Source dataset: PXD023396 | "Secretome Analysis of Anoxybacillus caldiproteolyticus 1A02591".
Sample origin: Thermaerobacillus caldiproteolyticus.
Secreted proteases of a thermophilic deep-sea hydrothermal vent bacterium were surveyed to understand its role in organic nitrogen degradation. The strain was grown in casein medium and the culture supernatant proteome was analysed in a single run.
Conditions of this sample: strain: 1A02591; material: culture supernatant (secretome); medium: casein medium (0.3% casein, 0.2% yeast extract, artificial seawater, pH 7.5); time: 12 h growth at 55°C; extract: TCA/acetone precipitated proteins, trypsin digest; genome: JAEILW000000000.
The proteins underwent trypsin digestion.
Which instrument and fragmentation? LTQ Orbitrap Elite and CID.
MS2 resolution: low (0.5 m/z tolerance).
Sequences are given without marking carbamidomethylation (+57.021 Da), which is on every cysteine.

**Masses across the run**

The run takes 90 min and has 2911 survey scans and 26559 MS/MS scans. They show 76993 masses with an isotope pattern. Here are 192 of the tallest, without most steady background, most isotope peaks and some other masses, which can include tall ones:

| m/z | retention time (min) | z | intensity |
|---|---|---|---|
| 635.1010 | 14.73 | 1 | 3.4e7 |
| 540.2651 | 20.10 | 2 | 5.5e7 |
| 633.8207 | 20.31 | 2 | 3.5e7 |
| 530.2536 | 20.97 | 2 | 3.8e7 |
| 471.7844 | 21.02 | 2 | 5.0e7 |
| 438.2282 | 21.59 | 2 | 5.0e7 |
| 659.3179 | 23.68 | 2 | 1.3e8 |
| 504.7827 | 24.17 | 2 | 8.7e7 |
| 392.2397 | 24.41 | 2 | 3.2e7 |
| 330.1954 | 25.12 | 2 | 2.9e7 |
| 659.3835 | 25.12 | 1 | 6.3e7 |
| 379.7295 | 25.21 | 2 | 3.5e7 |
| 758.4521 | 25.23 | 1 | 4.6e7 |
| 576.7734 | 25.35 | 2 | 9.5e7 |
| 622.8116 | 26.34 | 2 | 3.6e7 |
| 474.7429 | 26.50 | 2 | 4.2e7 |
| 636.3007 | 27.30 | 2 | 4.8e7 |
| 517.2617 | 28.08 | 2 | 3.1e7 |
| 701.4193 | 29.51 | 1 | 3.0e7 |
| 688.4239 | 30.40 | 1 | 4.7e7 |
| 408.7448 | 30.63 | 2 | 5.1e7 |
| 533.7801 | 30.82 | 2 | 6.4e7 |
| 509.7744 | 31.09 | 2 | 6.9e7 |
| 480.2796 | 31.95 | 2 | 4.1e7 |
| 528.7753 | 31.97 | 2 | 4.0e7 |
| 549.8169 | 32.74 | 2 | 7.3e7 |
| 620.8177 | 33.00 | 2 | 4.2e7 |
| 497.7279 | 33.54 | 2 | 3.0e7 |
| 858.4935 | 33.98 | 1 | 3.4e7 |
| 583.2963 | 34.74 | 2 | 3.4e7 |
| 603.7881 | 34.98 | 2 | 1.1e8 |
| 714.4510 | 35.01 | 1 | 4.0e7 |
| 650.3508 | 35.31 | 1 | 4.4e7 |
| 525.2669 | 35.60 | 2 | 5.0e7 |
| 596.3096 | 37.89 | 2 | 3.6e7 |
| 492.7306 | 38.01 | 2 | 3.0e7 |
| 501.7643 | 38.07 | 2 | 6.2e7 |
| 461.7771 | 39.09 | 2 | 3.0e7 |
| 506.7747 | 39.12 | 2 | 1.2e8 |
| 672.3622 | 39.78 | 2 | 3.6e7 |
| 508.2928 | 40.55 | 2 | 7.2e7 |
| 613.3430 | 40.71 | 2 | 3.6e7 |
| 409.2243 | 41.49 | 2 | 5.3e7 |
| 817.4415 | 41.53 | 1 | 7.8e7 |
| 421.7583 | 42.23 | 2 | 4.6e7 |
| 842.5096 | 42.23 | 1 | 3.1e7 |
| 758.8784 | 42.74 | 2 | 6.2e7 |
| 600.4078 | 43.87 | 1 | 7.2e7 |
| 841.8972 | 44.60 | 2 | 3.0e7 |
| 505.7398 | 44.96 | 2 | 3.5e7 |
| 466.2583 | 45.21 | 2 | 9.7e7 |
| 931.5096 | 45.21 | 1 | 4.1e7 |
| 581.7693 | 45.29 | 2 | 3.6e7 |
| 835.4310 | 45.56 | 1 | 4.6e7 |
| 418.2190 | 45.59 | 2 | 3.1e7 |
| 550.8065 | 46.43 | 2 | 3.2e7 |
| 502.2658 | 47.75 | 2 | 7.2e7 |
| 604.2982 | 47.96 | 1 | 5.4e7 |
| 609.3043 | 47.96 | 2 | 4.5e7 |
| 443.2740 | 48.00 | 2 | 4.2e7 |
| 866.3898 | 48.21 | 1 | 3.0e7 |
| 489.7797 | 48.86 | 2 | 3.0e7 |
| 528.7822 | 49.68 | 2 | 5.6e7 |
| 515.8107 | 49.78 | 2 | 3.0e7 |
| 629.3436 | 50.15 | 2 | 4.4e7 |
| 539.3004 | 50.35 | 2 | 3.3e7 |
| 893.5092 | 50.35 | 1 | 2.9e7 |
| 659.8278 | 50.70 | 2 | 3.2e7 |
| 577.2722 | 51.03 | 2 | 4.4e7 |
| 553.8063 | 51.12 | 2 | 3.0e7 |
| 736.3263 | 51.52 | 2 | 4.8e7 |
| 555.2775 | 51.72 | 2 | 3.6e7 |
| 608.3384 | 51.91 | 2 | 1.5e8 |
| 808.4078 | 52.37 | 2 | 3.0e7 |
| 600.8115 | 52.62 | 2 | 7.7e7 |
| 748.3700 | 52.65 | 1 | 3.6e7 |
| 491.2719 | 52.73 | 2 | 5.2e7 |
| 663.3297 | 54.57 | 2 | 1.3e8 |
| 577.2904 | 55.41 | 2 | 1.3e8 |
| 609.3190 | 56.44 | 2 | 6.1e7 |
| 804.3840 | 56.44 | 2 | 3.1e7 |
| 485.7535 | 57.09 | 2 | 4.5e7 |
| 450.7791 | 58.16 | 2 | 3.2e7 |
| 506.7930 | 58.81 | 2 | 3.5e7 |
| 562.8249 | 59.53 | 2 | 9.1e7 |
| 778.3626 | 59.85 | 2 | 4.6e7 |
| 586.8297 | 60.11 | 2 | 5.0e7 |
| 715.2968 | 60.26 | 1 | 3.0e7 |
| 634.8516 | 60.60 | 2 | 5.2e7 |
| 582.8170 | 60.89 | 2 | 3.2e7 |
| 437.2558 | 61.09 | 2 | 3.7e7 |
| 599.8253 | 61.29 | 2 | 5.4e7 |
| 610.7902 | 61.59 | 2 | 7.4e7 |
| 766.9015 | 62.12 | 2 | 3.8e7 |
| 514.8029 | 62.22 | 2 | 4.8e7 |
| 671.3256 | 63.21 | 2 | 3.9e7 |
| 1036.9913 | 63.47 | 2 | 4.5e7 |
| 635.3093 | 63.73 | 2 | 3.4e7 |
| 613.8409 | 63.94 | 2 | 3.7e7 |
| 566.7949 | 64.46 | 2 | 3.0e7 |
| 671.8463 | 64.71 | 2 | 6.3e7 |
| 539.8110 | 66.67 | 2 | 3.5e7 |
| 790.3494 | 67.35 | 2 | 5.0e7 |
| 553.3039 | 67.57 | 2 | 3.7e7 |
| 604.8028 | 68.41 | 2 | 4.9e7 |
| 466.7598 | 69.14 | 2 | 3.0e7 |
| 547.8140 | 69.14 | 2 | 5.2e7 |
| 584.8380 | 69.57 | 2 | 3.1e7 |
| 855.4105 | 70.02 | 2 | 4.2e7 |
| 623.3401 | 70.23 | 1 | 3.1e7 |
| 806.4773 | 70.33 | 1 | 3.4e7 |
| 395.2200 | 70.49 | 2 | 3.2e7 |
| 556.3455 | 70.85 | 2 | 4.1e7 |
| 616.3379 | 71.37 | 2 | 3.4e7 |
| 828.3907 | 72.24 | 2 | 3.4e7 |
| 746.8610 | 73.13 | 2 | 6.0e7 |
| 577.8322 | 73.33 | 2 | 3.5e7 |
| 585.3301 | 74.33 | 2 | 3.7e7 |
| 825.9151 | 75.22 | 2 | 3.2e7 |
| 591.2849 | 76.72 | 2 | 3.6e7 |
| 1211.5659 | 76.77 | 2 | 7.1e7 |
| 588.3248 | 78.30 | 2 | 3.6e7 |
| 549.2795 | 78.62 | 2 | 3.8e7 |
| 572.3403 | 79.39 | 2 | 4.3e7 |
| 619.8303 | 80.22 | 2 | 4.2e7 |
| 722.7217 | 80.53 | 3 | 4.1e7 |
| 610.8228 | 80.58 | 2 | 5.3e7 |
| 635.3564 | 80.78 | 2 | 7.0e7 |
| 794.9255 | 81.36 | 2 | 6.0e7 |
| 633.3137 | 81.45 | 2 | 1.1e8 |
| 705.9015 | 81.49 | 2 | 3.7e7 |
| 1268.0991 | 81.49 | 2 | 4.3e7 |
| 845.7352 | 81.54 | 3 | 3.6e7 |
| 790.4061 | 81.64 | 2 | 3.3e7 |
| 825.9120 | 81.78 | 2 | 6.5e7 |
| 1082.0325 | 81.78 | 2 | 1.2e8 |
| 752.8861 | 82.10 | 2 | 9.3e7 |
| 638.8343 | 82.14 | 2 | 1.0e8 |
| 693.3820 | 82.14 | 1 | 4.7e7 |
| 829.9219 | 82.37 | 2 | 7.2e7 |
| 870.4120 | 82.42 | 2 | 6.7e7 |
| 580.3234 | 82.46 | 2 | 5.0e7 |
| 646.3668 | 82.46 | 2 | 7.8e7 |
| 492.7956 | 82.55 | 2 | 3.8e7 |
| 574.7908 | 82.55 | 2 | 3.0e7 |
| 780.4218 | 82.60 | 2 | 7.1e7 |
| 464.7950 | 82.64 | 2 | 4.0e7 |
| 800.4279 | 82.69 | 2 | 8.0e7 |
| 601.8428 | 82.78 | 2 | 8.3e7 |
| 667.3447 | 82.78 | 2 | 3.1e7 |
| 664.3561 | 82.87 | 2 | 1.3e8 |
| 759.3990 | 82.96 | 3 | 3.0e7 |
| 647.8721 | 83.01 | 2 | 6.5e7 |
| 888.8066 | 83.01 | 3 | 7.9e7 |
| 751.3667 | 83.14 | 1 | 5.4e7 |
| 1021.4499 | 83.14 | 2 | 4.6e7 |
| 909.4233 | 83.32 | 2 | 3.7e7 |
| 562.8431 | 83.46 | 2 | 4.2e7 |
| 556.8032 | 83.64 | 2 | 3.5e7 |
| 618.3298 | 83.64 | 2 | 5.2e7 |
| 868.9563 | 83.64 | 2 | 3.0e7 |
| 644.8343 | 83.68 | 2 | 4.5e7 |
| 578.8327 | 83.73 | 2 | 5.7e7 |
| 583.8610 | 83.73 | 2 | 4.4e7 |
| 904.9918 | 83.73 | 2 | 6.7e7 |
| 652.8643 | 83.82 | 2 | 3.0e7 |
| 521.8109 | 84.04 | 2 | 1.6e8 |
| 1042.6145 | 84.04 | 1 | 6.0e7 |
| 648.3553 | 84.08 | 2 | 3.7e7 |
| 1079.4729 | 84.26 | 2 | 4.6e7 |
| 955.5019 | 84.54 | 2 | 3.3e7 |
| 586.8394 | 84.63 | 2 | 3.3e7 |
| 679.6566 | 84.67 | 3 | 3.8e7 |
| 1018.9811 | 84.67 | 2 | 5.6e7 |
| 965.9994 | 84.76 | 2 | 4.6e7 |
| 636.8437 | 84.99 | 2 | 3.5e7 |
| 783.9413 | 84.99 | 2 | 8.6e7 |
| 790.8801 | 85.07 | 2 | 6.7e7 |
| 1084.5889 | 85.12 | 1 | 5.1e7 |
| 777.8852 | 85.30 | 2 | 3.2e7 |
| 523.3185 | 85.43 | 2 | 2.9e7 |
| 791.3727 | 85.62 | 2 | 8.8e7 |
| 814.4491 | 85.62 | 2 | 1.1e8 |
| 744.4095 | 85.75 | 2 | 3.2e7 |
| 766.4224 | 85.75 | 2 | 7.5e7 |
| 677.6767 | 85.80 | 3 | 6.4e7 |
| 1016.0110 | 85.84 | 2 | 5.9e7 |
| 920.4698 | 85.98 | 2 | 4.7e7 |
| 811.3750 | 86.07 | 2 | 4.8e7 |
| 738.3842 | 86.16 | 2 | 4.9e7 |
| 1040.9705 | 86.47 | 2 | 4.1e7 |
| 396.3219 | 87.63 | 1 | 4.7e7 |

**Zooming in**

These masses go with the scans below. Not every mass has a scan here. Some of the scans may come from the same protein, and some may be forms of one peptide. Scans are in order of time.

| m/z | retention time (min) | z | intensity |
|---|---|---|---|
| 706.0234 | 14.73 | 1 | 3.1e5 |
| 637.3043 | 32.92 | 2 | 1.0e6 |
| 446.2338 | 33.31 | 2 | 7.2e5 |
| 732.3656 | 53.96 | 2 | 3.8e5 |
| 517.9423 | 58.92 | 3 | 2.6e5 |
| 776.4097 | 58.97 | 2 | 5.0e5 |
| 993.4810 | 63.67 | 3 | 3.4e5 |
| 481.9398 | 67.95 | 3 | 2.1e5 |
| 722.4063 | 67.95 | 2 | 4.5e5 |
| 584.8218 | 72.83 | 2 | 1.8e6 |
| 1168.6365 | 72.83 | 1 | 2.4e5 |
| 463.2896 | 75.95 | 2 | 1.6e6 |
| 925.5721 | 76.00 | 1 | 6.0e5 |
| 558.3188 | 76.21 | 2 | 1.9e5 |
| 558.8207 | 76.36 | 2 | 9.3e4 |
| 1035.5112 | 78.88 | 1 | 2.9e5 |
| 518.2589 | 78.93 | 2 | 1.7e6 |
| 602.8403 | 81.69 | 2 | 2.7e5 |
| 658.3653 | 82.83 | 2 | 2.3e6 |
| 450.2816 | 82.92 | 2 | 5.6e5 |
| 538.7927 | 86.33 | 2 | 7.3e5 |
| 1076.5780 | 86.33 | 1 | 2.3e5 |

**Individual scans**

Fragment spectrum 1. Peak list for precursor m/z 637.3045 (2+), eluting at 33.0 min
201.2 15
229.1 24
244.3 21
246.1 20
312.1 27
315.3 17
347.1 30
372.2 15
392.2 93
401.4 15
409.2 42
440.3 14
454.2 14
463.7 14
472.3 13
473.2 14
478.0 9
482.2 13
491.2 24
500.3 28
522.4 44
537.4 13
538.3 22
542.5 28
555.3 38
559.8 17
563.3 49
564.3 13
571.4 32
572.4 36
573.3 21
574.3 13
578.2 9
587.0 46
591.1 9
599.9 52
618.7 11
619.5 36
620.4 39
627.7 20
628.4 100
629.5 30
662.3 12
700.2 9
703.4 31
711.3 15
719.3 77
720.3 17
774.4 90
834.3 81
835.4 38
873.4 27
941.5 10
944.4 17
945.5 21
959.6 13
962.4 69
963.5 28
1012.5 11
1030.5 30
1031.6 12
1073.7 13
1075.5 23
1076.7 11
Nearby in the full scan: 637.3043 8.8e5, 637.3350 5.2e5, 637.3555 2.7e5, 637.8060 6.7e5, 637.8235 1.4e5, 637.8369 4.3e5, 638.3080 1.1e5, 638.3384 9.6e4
Assignment: no reliable match

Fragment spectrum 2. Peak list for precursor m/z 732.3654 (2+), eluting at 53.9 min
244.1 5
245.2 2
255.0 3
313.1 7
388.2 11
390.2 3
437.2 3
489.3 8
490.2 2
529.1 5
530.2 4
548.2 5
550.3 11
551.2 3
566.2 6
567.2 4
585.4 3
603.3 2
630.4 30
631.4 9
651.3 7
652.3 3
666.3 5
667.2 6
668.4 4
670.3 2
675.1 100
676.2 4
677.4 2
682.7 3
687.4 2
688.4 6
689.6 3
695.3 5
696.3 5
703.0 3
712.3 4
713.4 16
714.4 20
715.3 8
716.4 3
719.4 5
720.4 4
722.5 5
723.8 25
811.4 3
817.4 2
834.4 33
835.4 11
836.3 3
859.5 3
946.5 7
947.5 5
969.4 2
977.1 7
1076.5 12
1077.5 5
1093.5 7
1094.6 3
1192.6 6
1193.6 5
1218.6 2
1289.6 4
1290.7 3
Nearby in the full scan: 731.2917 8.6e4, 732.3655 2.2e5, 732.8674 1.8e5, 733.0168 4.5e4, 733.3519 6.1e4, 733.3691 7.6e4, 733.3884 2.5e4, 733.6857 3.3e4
Assignment: DRVFSNDIEAAAR (prob. 0.99)
Source protein: Histidine ammonia-lyase (hutH, A0A7V9Z9Q0, Thermaerobacillus caldiproteolyticus)
Matched peaks: 675.1: y12^2, 834.4: b7, 630.4: y6, 1076.5: b9, 388.2: y4, 835.4: b7 iso1, 631.4: y6 iso1, 946.5: y9, 1093.5: y10, 1192.6: y11, 244.1: a2, 1077.5: b9 iso1, 947.5: b8, 719.4: b6, 1193.6: y11 iso1, 1289.6: b12, 859.5: y8, 1094.6: y10 iso1, 1290.7: b12 iso1, 1218.6: b11, 817.4: b7-NH3

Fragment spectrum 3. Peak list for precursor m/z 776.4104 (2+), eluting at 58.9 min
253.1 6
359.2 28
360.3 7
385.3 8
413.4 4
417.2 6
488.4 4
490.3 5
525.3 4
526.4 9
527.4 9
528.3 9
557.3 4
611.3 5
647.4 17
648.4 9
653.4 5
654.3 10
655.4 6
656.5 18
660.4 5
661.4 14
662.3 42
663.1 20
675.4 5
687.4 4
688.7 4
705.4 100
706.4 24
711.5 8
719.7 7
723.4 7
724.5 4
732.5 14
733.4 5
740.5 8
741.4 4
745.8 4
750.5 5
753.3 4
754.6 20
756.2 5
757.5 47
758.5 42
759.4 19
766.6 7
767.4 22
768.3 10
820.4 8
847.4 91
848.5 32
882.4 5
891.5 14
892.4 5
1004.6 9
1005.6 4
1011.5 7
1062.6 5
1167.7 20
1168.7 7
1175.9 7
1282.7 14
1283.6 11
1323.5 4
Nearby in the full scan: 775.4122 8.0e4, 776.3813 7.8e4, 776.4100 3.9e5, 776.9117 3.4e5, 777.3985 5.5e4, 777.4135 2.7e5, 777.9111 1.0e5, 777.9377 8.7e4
Assignment: IRDYLADSQLTTR (prob. 0.99)
Source protein: Histidine ammonia-lyase (hutH, A0A7V9Z9Q0, Thermaerobacillus caldiproteolyticus)
Matched peaks: 705.4: y6, 847.4: b7, 848.5: b7 iso1, 359.2: y3-H2O, 706.4: y6 iso1, 767.4: precursor-H2O^2, 1167.7: y10, 1282.7: y11, 891.5: y8, 732.5: b6, 661.4: b5, 1283.6: y11 iso1, 1004.6: y9, 385.3: b3, 820.4: y7, 1168.7: y10 iso1, 892.4: y8 iso1, 733.4: b6 iso1, 1062.6: b9, 490.3: y4, 687.4: y6-H2O, 1005.6: y9 iso1

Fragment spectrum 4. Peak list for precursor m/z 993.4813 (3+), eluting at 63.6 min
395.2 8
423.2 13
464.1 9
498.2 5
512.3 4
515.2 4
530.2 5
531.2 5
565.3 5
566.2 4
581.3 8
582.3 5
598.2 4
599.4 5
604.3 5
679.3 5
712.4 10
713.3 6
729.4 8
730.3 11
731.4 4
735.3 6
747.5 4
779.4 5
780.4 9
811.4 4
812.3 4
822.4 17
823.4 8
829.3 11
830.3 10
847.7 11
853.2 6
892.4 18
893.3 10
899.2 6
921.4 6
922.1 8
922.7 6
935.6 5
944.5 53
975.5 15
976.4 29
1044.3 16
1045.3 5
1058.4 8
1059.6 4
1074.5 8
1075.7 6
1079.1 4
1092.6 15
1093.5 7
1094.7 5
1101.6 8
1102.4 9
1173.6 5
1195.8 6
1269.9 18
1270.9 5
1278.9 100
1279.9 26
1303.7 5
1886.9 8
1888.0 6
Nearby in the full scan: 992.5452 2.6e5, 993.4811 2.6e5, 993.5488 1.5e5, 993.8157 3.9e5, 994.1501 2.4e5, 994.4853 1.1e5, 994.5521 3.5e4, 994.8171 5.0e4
Assignment: TLAHPASVDSIPSSANQEDHVSMGTIASR (prob. 0.90)
Source protein: Histidine ammonia-lyase (hutH, A0A7V9Z9Q0, Thermaerobacillus caldiproteolyticus)
Matched peaks: 1278.9: y25^2, 892.4: b9, 822.4: y8, 1044.3: y20^2, 1092.6: b11, 423.2: b4, 893.3: b9 iso1, 1886.9: y18, 1101.6: y21^2, 1074.5: b11-H2O, 922.1: y27^3, 823.4: y8 iso1, 1058.4: y10, 395.2: a4, 1093.5: b11 iso1, 1888.0: y18 iso1, 921.4: y9, 735.3: y7, 1075.7: b11-H2O iso1, 1173.6: y11, 604.3: y6, 1059.6: y10 iso1, 1079.1: b21^2

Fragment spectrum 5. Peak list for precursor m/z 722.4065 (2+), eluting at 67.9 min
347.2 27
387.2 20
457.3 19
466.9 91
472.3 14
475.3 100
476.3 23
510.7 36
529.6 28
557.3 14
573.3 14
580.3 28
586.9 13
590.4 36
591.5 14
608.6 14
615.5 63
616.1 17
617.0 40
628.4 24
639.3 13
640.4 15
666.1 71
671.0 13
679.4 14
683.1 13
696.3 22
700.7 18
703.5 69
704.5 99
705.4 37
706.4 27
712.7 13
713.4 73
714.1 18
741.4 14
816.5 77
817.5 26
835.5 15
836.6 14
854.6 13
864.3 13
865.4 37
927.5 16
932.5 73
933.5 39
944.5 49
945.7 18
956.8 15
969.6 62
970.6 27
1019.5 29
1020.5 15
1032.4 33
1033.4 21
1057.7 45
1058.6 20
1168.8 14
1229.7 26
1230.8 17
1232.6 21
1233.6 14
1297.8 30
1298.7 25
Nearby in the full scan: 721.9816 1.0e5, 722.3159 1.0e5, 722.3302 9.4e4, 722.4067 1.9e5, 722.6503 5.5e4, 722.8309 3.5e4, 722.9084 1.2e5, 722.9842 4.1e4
Assignment: LTGDLQLLDKAEK (prob. 0.99)
Source protein: Spermatogenesis-associated protein 20-like TRX domain-containing protein (HNR31_002617, A0A7V9Z862, Thermaerobacillus caldiproteolyticus)
Matched peaks: 475.3: y4, 816.5: y7, 713.4: precursor-H2O^2, 666.1: y12^2, 703.5: y6, 615.5: y11^2, 969.6: b9, 944.5: y8, 1057.7: y9, 590.4: y5, 1297.8: b12, 529.6: y9^2, 970.6: b9 iso1, 347.2: y3, 817.5: y7 iso1, 1229.7: y11, 1298.7: b12 iso1, 628.4: b6, 476.3: y4 iso1, 1058.6: y9 iso1, 387.2: b4, 457.3: y4-H2O, 945.7: y8 iso1, 1230.8: y11 iso1, 927.5: y8-NH3, 472.3: a5, 1168.8: b11, 591.5: y5 iso1, 573.3: y5-NH3, 741.4: b7, 854.6: b8, 586.9: y10^2

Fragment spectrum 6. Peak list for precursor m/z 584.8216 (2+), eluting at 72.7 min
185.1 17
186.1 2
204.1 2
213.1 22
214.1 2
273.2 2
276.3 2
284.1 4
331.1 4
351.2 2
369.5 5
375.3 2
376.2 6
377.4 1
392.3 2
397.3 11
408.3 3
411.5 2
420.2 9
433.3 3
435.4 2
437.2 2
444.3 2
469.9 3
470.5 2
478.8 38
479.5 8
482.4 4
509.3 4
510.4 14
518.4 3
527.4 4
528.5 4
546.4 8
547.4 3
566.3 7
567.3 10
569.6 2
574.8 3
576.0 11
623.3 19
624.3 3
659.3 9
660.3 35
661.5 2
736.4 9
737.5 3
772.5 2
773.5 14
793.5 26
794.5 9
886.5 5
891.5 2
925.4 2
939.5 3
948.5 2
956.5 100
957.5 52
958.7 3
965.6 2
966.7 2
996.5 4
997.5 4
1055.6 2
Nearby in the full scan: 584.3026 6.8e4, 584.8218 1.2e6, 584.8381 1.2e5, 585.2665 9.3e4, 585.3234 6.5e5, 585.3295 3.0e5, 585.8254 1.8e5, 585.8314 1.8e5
Assignment: IVYGINTGFGK (prob. 0.99)
Source protein: Histidine ammonia-lyase (hutH, A0A7V9Z9Q0, Thermaerobacillus caldiproteolyticus)
Matched peaks: 956.5: y9, 957.5: y9 iso1, 478.8: y9^2, 660.3: b6, 793.5: y8, 213.1: b2, 623.3: y6, 185.1: a2, 397.3: y8^2, 576.0: precursor-H2O^2, 794.5: y8 iso1, 736.4: y7, 546.4: b5, 376.2: b3, 509.3: y5, 939.5: y9-NH3, 624.3: y6 iso1, 408.3: y4, 547.4: b5 iso1, 737.5: y7 iso1, 433.3: b4, 518.4: a5, 948.5: b9-NH3, 351.2: y3, 965.6: b9, 1055.6: y10, 661.5: b6 iso1

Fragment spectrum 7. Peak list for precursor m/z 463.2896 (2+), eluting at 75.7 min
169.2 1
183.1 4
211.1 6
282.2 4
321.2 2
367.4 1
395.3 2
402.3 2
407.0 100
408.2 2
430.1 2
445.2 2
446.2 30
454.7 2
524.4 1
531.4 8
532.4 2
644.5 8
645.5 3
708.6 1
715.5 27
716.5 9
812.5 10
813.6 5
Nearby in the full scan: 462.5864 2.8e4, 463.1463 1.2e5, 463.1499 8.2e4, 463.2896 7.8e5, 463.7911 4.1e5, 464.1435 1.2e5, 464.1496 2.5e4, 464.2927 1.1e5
Assignment: LPAIEALAK (prob. 0.99)
Source protein: Histidine ammonia-lyase (hutH, A0A7V9Z9Q0, Thermaerobacillus caldiproteolyticus)
Matched peaks: 407.0: y8^2, 715.5: y7, 812.5: y8, 716.5: y7 iso1, 531.4: y5, 644.5: y6, 211.1: b2, 813.6: y8 iso1, 183.1: a2, 282.2: b3, 645.5: y6 iso1, 532.4: y5 iso1, 395.3: b4, 524.4: b5

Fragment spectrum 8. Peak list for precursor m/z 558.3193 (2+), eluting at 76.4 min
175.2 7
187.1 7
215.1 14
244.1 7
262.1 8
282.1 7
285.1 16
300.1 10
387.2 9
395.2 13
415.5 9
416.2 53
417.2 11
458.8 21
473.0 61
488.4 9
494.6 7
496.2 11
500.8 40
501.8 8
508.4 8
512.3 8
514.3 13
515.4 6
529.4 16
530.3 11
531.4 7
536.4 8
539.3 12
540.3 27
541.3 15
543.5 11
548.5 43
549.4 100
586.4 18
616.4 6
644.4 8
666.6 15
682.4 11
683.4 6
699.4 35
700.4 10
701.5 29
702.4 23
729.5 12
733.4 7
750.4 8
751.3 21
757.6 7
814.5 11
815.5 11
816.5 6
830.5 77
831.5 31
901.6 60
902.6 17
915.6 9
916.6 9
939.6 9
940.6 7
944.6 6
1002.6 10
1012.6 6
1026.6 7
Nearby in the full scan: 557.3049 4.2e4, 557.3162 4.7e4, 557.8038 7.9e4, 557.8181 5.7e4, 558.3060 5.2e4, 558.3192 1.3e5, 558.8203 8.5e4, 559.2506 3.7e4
Compared with scan 5, the neutral mass is about 328.17 Da lighter. The peaks in common include scan 5's b4. Moved by the same mass: that scan's y5 to 262.1 (y2 here), y7 to 488.4 (y4 here), y8 to 616.4 (y5 here), y9 to 729.5 (y6 here), y11 to 901.6 (y8 here).
Assignment: LTGDLQLLDK (prob. 0.99)
Source protein: Spermatogenesis-associated protein 20-like TRX domain-containing protein (HNR31_002617, A0A7V9Z862, Thermaerobacillus caldiproteolyticus)
Matched peaks: 549.4: precursor-H2O^2, 901.6: y8, 902.6: y8 iso1, 215.1: b2, 729.5: y6, 1002.6: y9, 488.4: y4, 387.2: b4, 262.1: y2, 187.1: a2, 616.4: y5

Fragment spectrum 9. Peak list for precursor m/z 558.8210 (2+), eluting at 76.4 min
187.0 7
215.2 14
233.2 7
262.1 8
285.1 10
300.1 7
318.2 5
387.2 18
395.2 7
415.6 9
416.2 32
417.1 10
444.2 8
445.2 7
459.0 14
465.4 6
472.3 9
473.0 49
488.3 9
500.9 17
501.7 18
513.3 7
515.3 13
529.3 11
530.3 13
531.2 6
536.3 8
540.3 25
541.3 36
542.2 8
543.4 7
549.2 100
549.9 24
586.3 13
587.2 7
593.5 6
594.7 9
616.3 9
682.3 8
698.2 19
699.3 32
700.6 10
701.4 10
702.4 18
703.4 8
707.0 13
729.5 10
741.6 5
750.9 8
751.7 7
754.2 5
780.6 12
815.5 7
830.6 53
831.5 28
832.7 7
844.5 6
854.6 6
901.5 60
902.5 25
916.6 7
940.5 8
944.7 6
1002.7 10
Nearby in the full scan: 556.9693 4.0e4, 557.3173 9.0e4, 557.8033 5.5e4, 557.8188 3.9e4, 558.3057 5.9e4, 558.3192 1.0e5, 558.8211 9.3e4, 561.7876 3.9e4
Assignment: LTGDLQLLDK isolated at M+1 (prob. 0.99)
Source protein: Spermatogenesis-associated protein 20-like TRX domain-containing protein (HNR31_002617, A0A7V9Z862, Thermaerobacillus caldiproteolyticus)
Matched peaks: 549.2: precursor-H2O^2, 901.5: y8, 902.5: y8 iso1, 387.2: b4, 215.2: b2, 1002.7: y9, 729.5: y6, 488.3: y4, 616.3: y5, 262.1: y2, 844.5: y7, 854.6: b8, 741.6: b7

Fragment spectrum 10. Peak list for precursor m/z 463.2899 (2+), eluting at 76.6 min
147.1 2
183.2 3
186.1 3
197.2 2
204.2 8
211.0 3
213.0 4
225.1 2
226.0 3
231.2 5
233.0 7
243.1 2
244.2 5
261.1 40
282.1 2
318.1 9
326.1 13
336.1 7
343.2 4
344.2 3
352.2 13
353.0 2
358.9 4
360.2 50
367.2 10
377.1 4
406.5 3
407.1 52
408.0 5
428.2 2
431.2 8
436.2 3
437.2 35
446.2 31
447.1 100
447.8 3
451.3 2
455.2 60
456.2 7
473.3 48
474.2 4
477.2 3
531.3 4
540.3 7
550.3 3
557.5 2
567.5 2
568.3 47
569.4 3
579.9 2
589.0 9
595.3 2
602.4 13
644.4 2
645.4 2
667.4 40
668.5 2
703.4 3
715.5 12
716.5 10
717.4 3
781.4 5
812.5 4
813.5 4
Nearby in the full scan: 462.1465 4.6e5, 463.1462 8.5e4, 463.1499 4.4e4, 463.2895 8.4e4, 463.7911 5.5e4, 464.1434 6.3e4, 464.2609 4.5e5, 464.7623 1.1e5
Same precursor as scan 7. Recurring here: scan 7's b2, b3, y5, y6, y7, y8 and y8^2.
Assignment: LPAIEALAK (prob. 0.90)
Source protein: Histidine ammonia-lyase (hutH, A0A7V9Z9Q0, Thermaerobacillus caldiproteolyticus)
Matched peaks: 455.2: precursor-NH3^2, 407.1: y8^2, 715.5: y7, 367.2: a4, 812.5: y8, 531.3: y5, 183.2: a2, 211.0: b2, 644.4: y6, 147.1: y1, 595.3: b6, 282.1: b3

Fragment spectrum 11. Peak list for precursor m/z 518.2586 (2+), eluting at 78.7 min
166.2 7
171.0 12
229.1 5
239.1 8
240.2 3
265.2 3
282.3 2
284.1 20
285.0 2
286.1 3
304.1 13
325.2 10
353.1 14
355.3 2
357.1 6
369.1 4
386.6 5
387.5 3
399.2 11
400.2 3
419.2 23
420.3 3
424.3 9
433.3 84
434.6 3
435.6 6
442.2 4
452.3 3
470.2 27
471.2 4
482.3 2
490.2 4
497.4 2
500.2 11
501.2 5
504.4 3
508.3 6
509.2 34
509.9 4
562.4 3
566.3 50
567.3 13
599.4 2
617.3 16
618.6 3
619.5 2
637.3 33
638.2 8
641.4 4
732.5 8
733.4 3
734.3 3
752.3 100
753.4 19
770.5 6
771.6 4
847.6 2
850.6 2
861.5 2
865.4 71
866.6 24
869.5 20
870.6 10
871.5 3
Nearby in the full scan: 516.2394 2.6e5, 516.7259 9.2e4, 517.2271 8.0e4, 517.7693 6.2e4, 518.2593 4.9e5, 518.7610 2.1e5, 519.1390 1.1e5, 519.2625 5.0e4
Assignment: GIIDAFDER (prob. 0.99)
Source protein: Histidine ammonia-lyase (hutH, A0A7V9Z9Q0, Thermaerobacillus caldiproteolyticus)
Matched peaks: 752.3: y6, 433.3: y7^2, 865.4: y7, 566.3: y4, 509.2: precursor-H2O^2, 637.3: y5, 470.2: b5, 866.6: y7 iso1, 419.2: y3, 284.1: b3, 753.4: y6 iso1, 617.3: b6, 304.1: y2, 567.3: y4 iso1, 171.0: b2, 399.2: b4, 424.3: y7-H2O^2, 732.5: b7, 638.2: y5 iso1, 471.2: b5 iso1, 734.3: y6-H2O, 420.3: y3 iso1, 733.4: b7 iso1, 286.1: y2-H2O, 400.2: b4 iso1, 452.3: b5-H2O, 861.5: b8

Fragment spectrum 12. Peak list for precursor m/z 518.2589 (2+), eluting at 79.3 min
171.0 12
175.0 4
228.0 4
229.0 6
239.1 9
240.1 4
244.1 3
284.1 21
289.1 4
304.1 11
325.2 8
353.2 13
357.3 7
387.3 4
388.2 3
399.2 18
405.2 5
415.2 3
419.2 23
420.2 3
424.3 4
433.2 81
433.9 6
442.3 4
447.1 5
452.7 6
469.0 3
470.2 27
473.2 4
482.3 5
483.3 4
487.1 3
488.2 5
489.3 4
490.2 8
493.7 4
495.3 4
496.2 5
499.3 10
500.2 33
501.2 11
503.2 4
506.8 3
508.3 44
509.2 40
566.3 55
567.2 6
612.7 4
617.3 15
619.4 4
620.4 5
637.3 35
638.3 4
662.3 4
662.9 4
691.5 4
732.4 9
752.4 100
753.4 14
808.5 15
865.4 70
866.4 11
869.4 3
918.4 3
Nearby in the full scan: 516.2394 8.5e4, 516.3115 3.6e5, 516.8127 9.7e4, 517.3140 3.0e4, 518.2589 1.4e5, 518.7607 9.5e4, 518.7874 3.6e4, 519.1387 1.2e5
The same precursor as scan 11. Shared peaks include that scan's b7, y2, y3, y4, y5, y6, y7 and y7^2.
Assignment: GIIDAFDER (prob. 0.99)
Source protein: Histidine ammonia-lyase (hutH, A0A7V9Z9Q0, Thermaerobacillus caldiproteolyticus)
Matched peaks: 752.4: y6, 433.2: y7^2, 865.4: y7, 566.3: y4, 637.3: y5, 470.2: b5, 419.2: y3, 284.1: b3, 399.2: b4, 617.3: b6, 753.4: y6 iso1, 171.0: b2, 866.4: y7 iso1, 304.1: y2, 732.4: b7, 567.2: y4 iso1, 620.4: y5-NH3, 619.4: y5-H2O, 175.0: y1, 638.3: y5 iso1, 442.3: a5, 420.2: y3 iso1

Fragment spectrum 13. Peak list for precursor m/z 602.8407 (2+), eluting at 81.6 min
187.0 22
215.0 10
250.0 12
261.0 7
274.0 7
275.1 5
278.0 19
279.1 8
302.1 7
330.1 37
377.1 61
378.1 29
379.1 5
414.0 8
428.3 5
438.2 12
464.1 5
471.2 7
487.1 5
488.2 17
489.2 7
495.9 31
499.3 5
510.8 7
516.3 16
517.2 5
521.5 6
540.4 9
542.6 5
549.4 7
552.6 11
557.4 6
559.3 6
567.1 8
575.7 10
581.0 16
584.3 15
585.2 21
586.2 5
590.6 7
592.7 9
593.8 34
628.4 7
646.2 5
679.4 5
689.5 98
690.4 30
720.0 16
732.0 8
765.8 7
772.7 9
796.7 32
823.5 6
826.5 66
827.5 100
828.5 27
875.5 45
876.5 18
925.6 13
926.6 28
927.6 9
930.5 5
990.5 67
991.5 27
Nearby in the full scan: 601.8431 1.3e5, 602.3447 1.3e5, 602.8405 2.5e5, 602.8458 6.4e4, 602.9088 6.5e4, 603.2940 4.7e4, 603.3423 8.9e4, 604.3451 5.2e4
Assignment: TLDWPAFVKK (prob. 0.99)
Source protein: Histidine ammonia-lyase (hutH, A0A7V9Z9Q0, Thermaerobacillus caldiproteolyticus)
Matched peaks: 689.5: y6, 990.5: y8, 875.5: y7, 330.1: b3, 593.8: precursor-H2O^2, 495.9: y8^2, 690.4: y6 iso1, 991.5: y8 iso1, 187.0: a2, 876.5: y7 iso1, 488.2: a4, 516.3: b4, 438.2: y7^2, 215.0: b2, 521.5: y4, 517.2: b4 iso1, 930.5: b8

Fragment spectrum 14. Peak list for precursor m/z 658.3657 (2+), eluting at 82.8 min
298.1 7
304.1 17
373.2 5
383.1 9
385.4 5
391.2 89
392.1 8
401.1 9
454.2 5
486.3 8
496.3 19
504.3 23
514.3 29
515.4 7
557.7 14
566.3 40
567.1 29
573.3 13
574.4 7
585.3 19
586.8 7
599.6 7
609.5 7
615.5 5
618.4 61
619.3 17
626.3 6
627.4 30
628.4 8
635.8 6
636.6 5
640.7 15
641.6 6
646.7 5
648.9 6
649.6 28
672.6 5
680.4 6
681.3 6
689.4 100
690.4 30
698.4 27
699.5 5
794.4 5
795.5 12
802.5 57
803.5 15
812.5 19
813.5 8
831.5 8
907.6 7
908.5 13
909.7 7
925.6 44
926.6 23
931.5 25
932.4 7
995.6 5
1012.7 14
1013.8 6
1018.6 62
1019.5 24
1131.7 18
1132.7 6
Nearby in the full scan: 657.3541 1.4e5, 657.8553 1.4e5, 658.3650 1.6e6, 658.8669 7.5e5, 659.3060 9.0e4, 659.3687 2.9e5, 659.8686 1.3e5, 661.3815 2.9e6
Assignment: IAISELANISER (prob. 0.99)
Source protein: Histidine ammonia-lyase (hutH, A0A7V9Z9Q0, Thermaerobacillus caldiproteolyticus)
Matched peaks: 689.4: y6, 391.2: y3, 1018.6: y9, 618.4: y5, 802.5: y7, 925.6: b9, 566.3: y10^2, 690.4: y6 iso1, 627.4: b6, 514.3: b5, 649.6: precursor-H2O^2, 698.4: b7, 931.5: y8, 1019.5: y9 iso1, 926.6: b9 iso1, 504.3: y4, 812.5: b8, 496.3: b5-H2O, 1131.7: y10, 619.3: y5 iso1, 304.1: y2, 803.5: y7 iso1, 1012.7: b10, 908.5: b9-NH3, 795.5: b8-NH3, 628.4: b6 iso1, 392.1: y3 iso1, 813.5: b8 iso1, 515.4: b5 iso1, 298.1: b3, 907.6: b9-H2O, 609.5: b6-H2O, 909.7: b9-NH3 iso1, 932.4: y8 iso1, 680.4: b7-H2O, 1132.7: y10 iso1, 1013.8: b10 iso1, 373.2: y3-H2O, 794.4: b8-H2O, 385.4: b4, 699.5: b7 iso1, 995.6: b10-NH3

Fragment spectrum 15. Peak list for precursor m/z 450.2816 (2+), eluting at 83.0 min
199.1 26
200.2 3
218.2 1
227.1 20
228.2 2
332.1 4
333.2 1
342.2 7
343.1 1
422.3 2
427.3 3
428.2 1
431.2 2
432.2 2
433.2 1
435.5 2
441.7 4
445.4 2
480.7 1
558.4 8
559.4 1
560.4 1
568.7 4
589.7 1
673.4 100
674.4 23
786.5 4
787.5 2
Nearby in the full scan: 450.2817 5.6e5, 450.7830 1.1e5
Assignment: LLDLLNAK (prob. 0.99)
Source protein: Histidine ammonia-lyase (hutH, A0A7V9Z9Q0, Thermaerobacillus caldiproteolyticus)
Matched peaks: 673.4: y6, 199.1: a2, 674.4: y6 iso1, 227.1: b2, 558.4: y5, 342.2: b3, 786.5: y7, 332.1: y3, 787.5: y7 iso1, 559.4: y5 iso1

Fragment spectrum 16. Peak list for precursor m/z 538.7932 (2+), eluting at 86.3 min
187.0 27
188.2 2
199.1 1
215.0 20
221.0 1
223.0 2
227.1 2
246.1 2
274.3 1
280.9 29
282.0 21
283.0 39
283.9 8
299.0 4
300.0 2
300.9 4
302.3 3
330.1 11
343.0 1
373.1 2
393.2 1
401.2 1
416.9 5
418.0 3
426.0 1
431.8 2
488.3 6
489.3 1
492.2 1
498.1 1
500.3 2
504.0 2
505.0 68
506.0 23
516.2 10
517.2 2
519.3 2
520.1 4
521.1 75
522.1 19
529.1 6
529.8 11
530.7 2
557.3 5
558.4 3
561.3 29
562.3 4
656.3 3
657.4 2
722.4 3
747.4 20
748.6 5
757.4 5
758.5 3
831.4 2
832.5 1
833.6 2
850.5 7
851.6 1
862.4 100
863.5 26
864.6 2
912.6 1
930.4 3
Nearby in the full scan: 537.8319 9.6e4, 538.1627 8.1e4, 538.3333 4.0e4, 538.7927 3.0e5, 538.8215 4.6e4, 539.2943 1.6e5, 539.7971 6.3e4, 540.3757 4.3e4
Relative to scan 13, this peptide measures about 128.10 Da lighter. Shared peaks include scan 13's b2, b3, b4 and b8. Shifted by that mass, divided by the ion's charge: scan 13's y4 to 393.2 (y3 here), y6 to 561.3 (y5 here), y7 to 747.4 (y6 here), y8 to 862.4 (y7 here), y8^2 to 431.8 (y7^2 here).
Assignment: TLDWPAFVK (prob. 0.99)
Source protein: Histidine ammonia-lyase (hutH, A0A7V9Z9Q0, Thermaerobacillus caldiproteolyticus)
Matched peaks: 862.4: y7, 561.3: y5, 280.9: y5^2, 187.0: a2, 863.5: y7 iso1, 747.4: y6, 215.0: b2, 330.1: b3, 529.8: precursor-H2O^2, 516.2: b4, 748.6: y6 iso1, 562.3: y5 iso1, 656.3: a6, 930.4: b8, 302.3: a3, 431.8: y7^2, 831.4: b7, 517.2: b4 iso1, 393.2: y3

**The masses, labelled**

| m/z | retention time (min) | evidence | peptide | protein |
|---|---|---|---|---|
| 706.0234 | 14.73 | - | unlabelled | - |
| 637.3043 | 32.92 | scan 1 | unlabelled | - |
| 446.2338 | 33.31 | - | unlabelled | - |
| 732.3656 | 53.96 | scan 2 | DRVFSNDIEAAAR | hutH |
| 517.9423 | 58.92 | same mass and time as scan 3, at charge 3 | IRDYLADSQLTTR | hutH |
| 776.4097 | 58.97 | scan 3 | IRDYLADSQLTTR | hutH |
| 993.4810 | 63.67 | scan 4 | TLAHPASVDSIPSSANQEDHVSMGTIASR | hutH |
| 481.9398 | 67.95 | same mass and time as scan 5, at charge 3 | LTGDLQLLDKAEK | Spermatogenesis-associated protein 20-like TRX domain-containing protein (A0A7V9Z862) |
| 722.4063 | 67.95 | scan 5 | LTGDLQLLDKAEK | Spermatogenesis-associated protein 20-like TRX domain-containing protein (A0A7V9Z862) |
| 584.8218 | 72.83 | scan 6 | IVYGINTGFGK | hutH |
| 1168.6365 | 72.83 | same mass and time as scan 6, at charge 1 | IVYGINTGFGK | hutH |
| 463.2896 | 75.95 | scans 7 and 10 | LPAIEALAK | hutH |
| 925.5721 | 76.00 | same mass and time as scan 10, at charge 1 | LPAIEALAK | hutH |
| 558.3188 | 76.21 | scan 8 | LTGDLQLLDK | Spermatogenesis-associated protein 20-like TRX domain-containing protein (A0A7V9Z862) |
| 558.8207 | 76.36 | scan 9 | LTGDLQLLDK isolated at M+1 | Spermatogenesis-associated protein 20-like TRX domain-containing protein (A0A7V9Z862) |
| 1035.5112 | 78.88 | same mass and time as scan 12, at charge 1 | GIIDAFDER | hutH |
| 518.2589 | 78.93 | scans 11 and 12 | GIIDAFDER | hutH |
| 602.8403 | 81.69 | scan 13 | TLDWPAFVKK | hutH |
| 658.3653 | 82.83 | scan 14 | IAISELANISER | hutH |
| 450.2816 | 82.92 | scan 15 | LLDLLNAK | hutH |
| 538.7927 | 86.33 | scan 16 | TLDWPAFVK | hutH |
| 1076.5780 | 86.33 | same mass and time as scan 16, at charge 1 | TLDWPAFVK | hutH |

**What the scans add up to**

- Scans 2, 3, 4, 6, 7, 10, 11, 12, 13, 14, 15 and 16: 10 peptides of Histidine ammonia-lyase (hutH, A0A7V9Z9Q0, Thermaerobacillus caldiproteolyticus). These scans cover residues 50-60, 121-128, 168-176, 230-238, 255-267, 340-351, 394-422, 475-487 and 491-500 of its 507 residues.
- Scans 5, 8 and 9: 2 peptides of Spermatogenesis-associated protein 20-like TRX domain-containing protein (HNR31_002617, A0A7V9Z862, Thermaerobacillus caldiproteolyticus). These scans cover residues 501-513 of its 626 residues.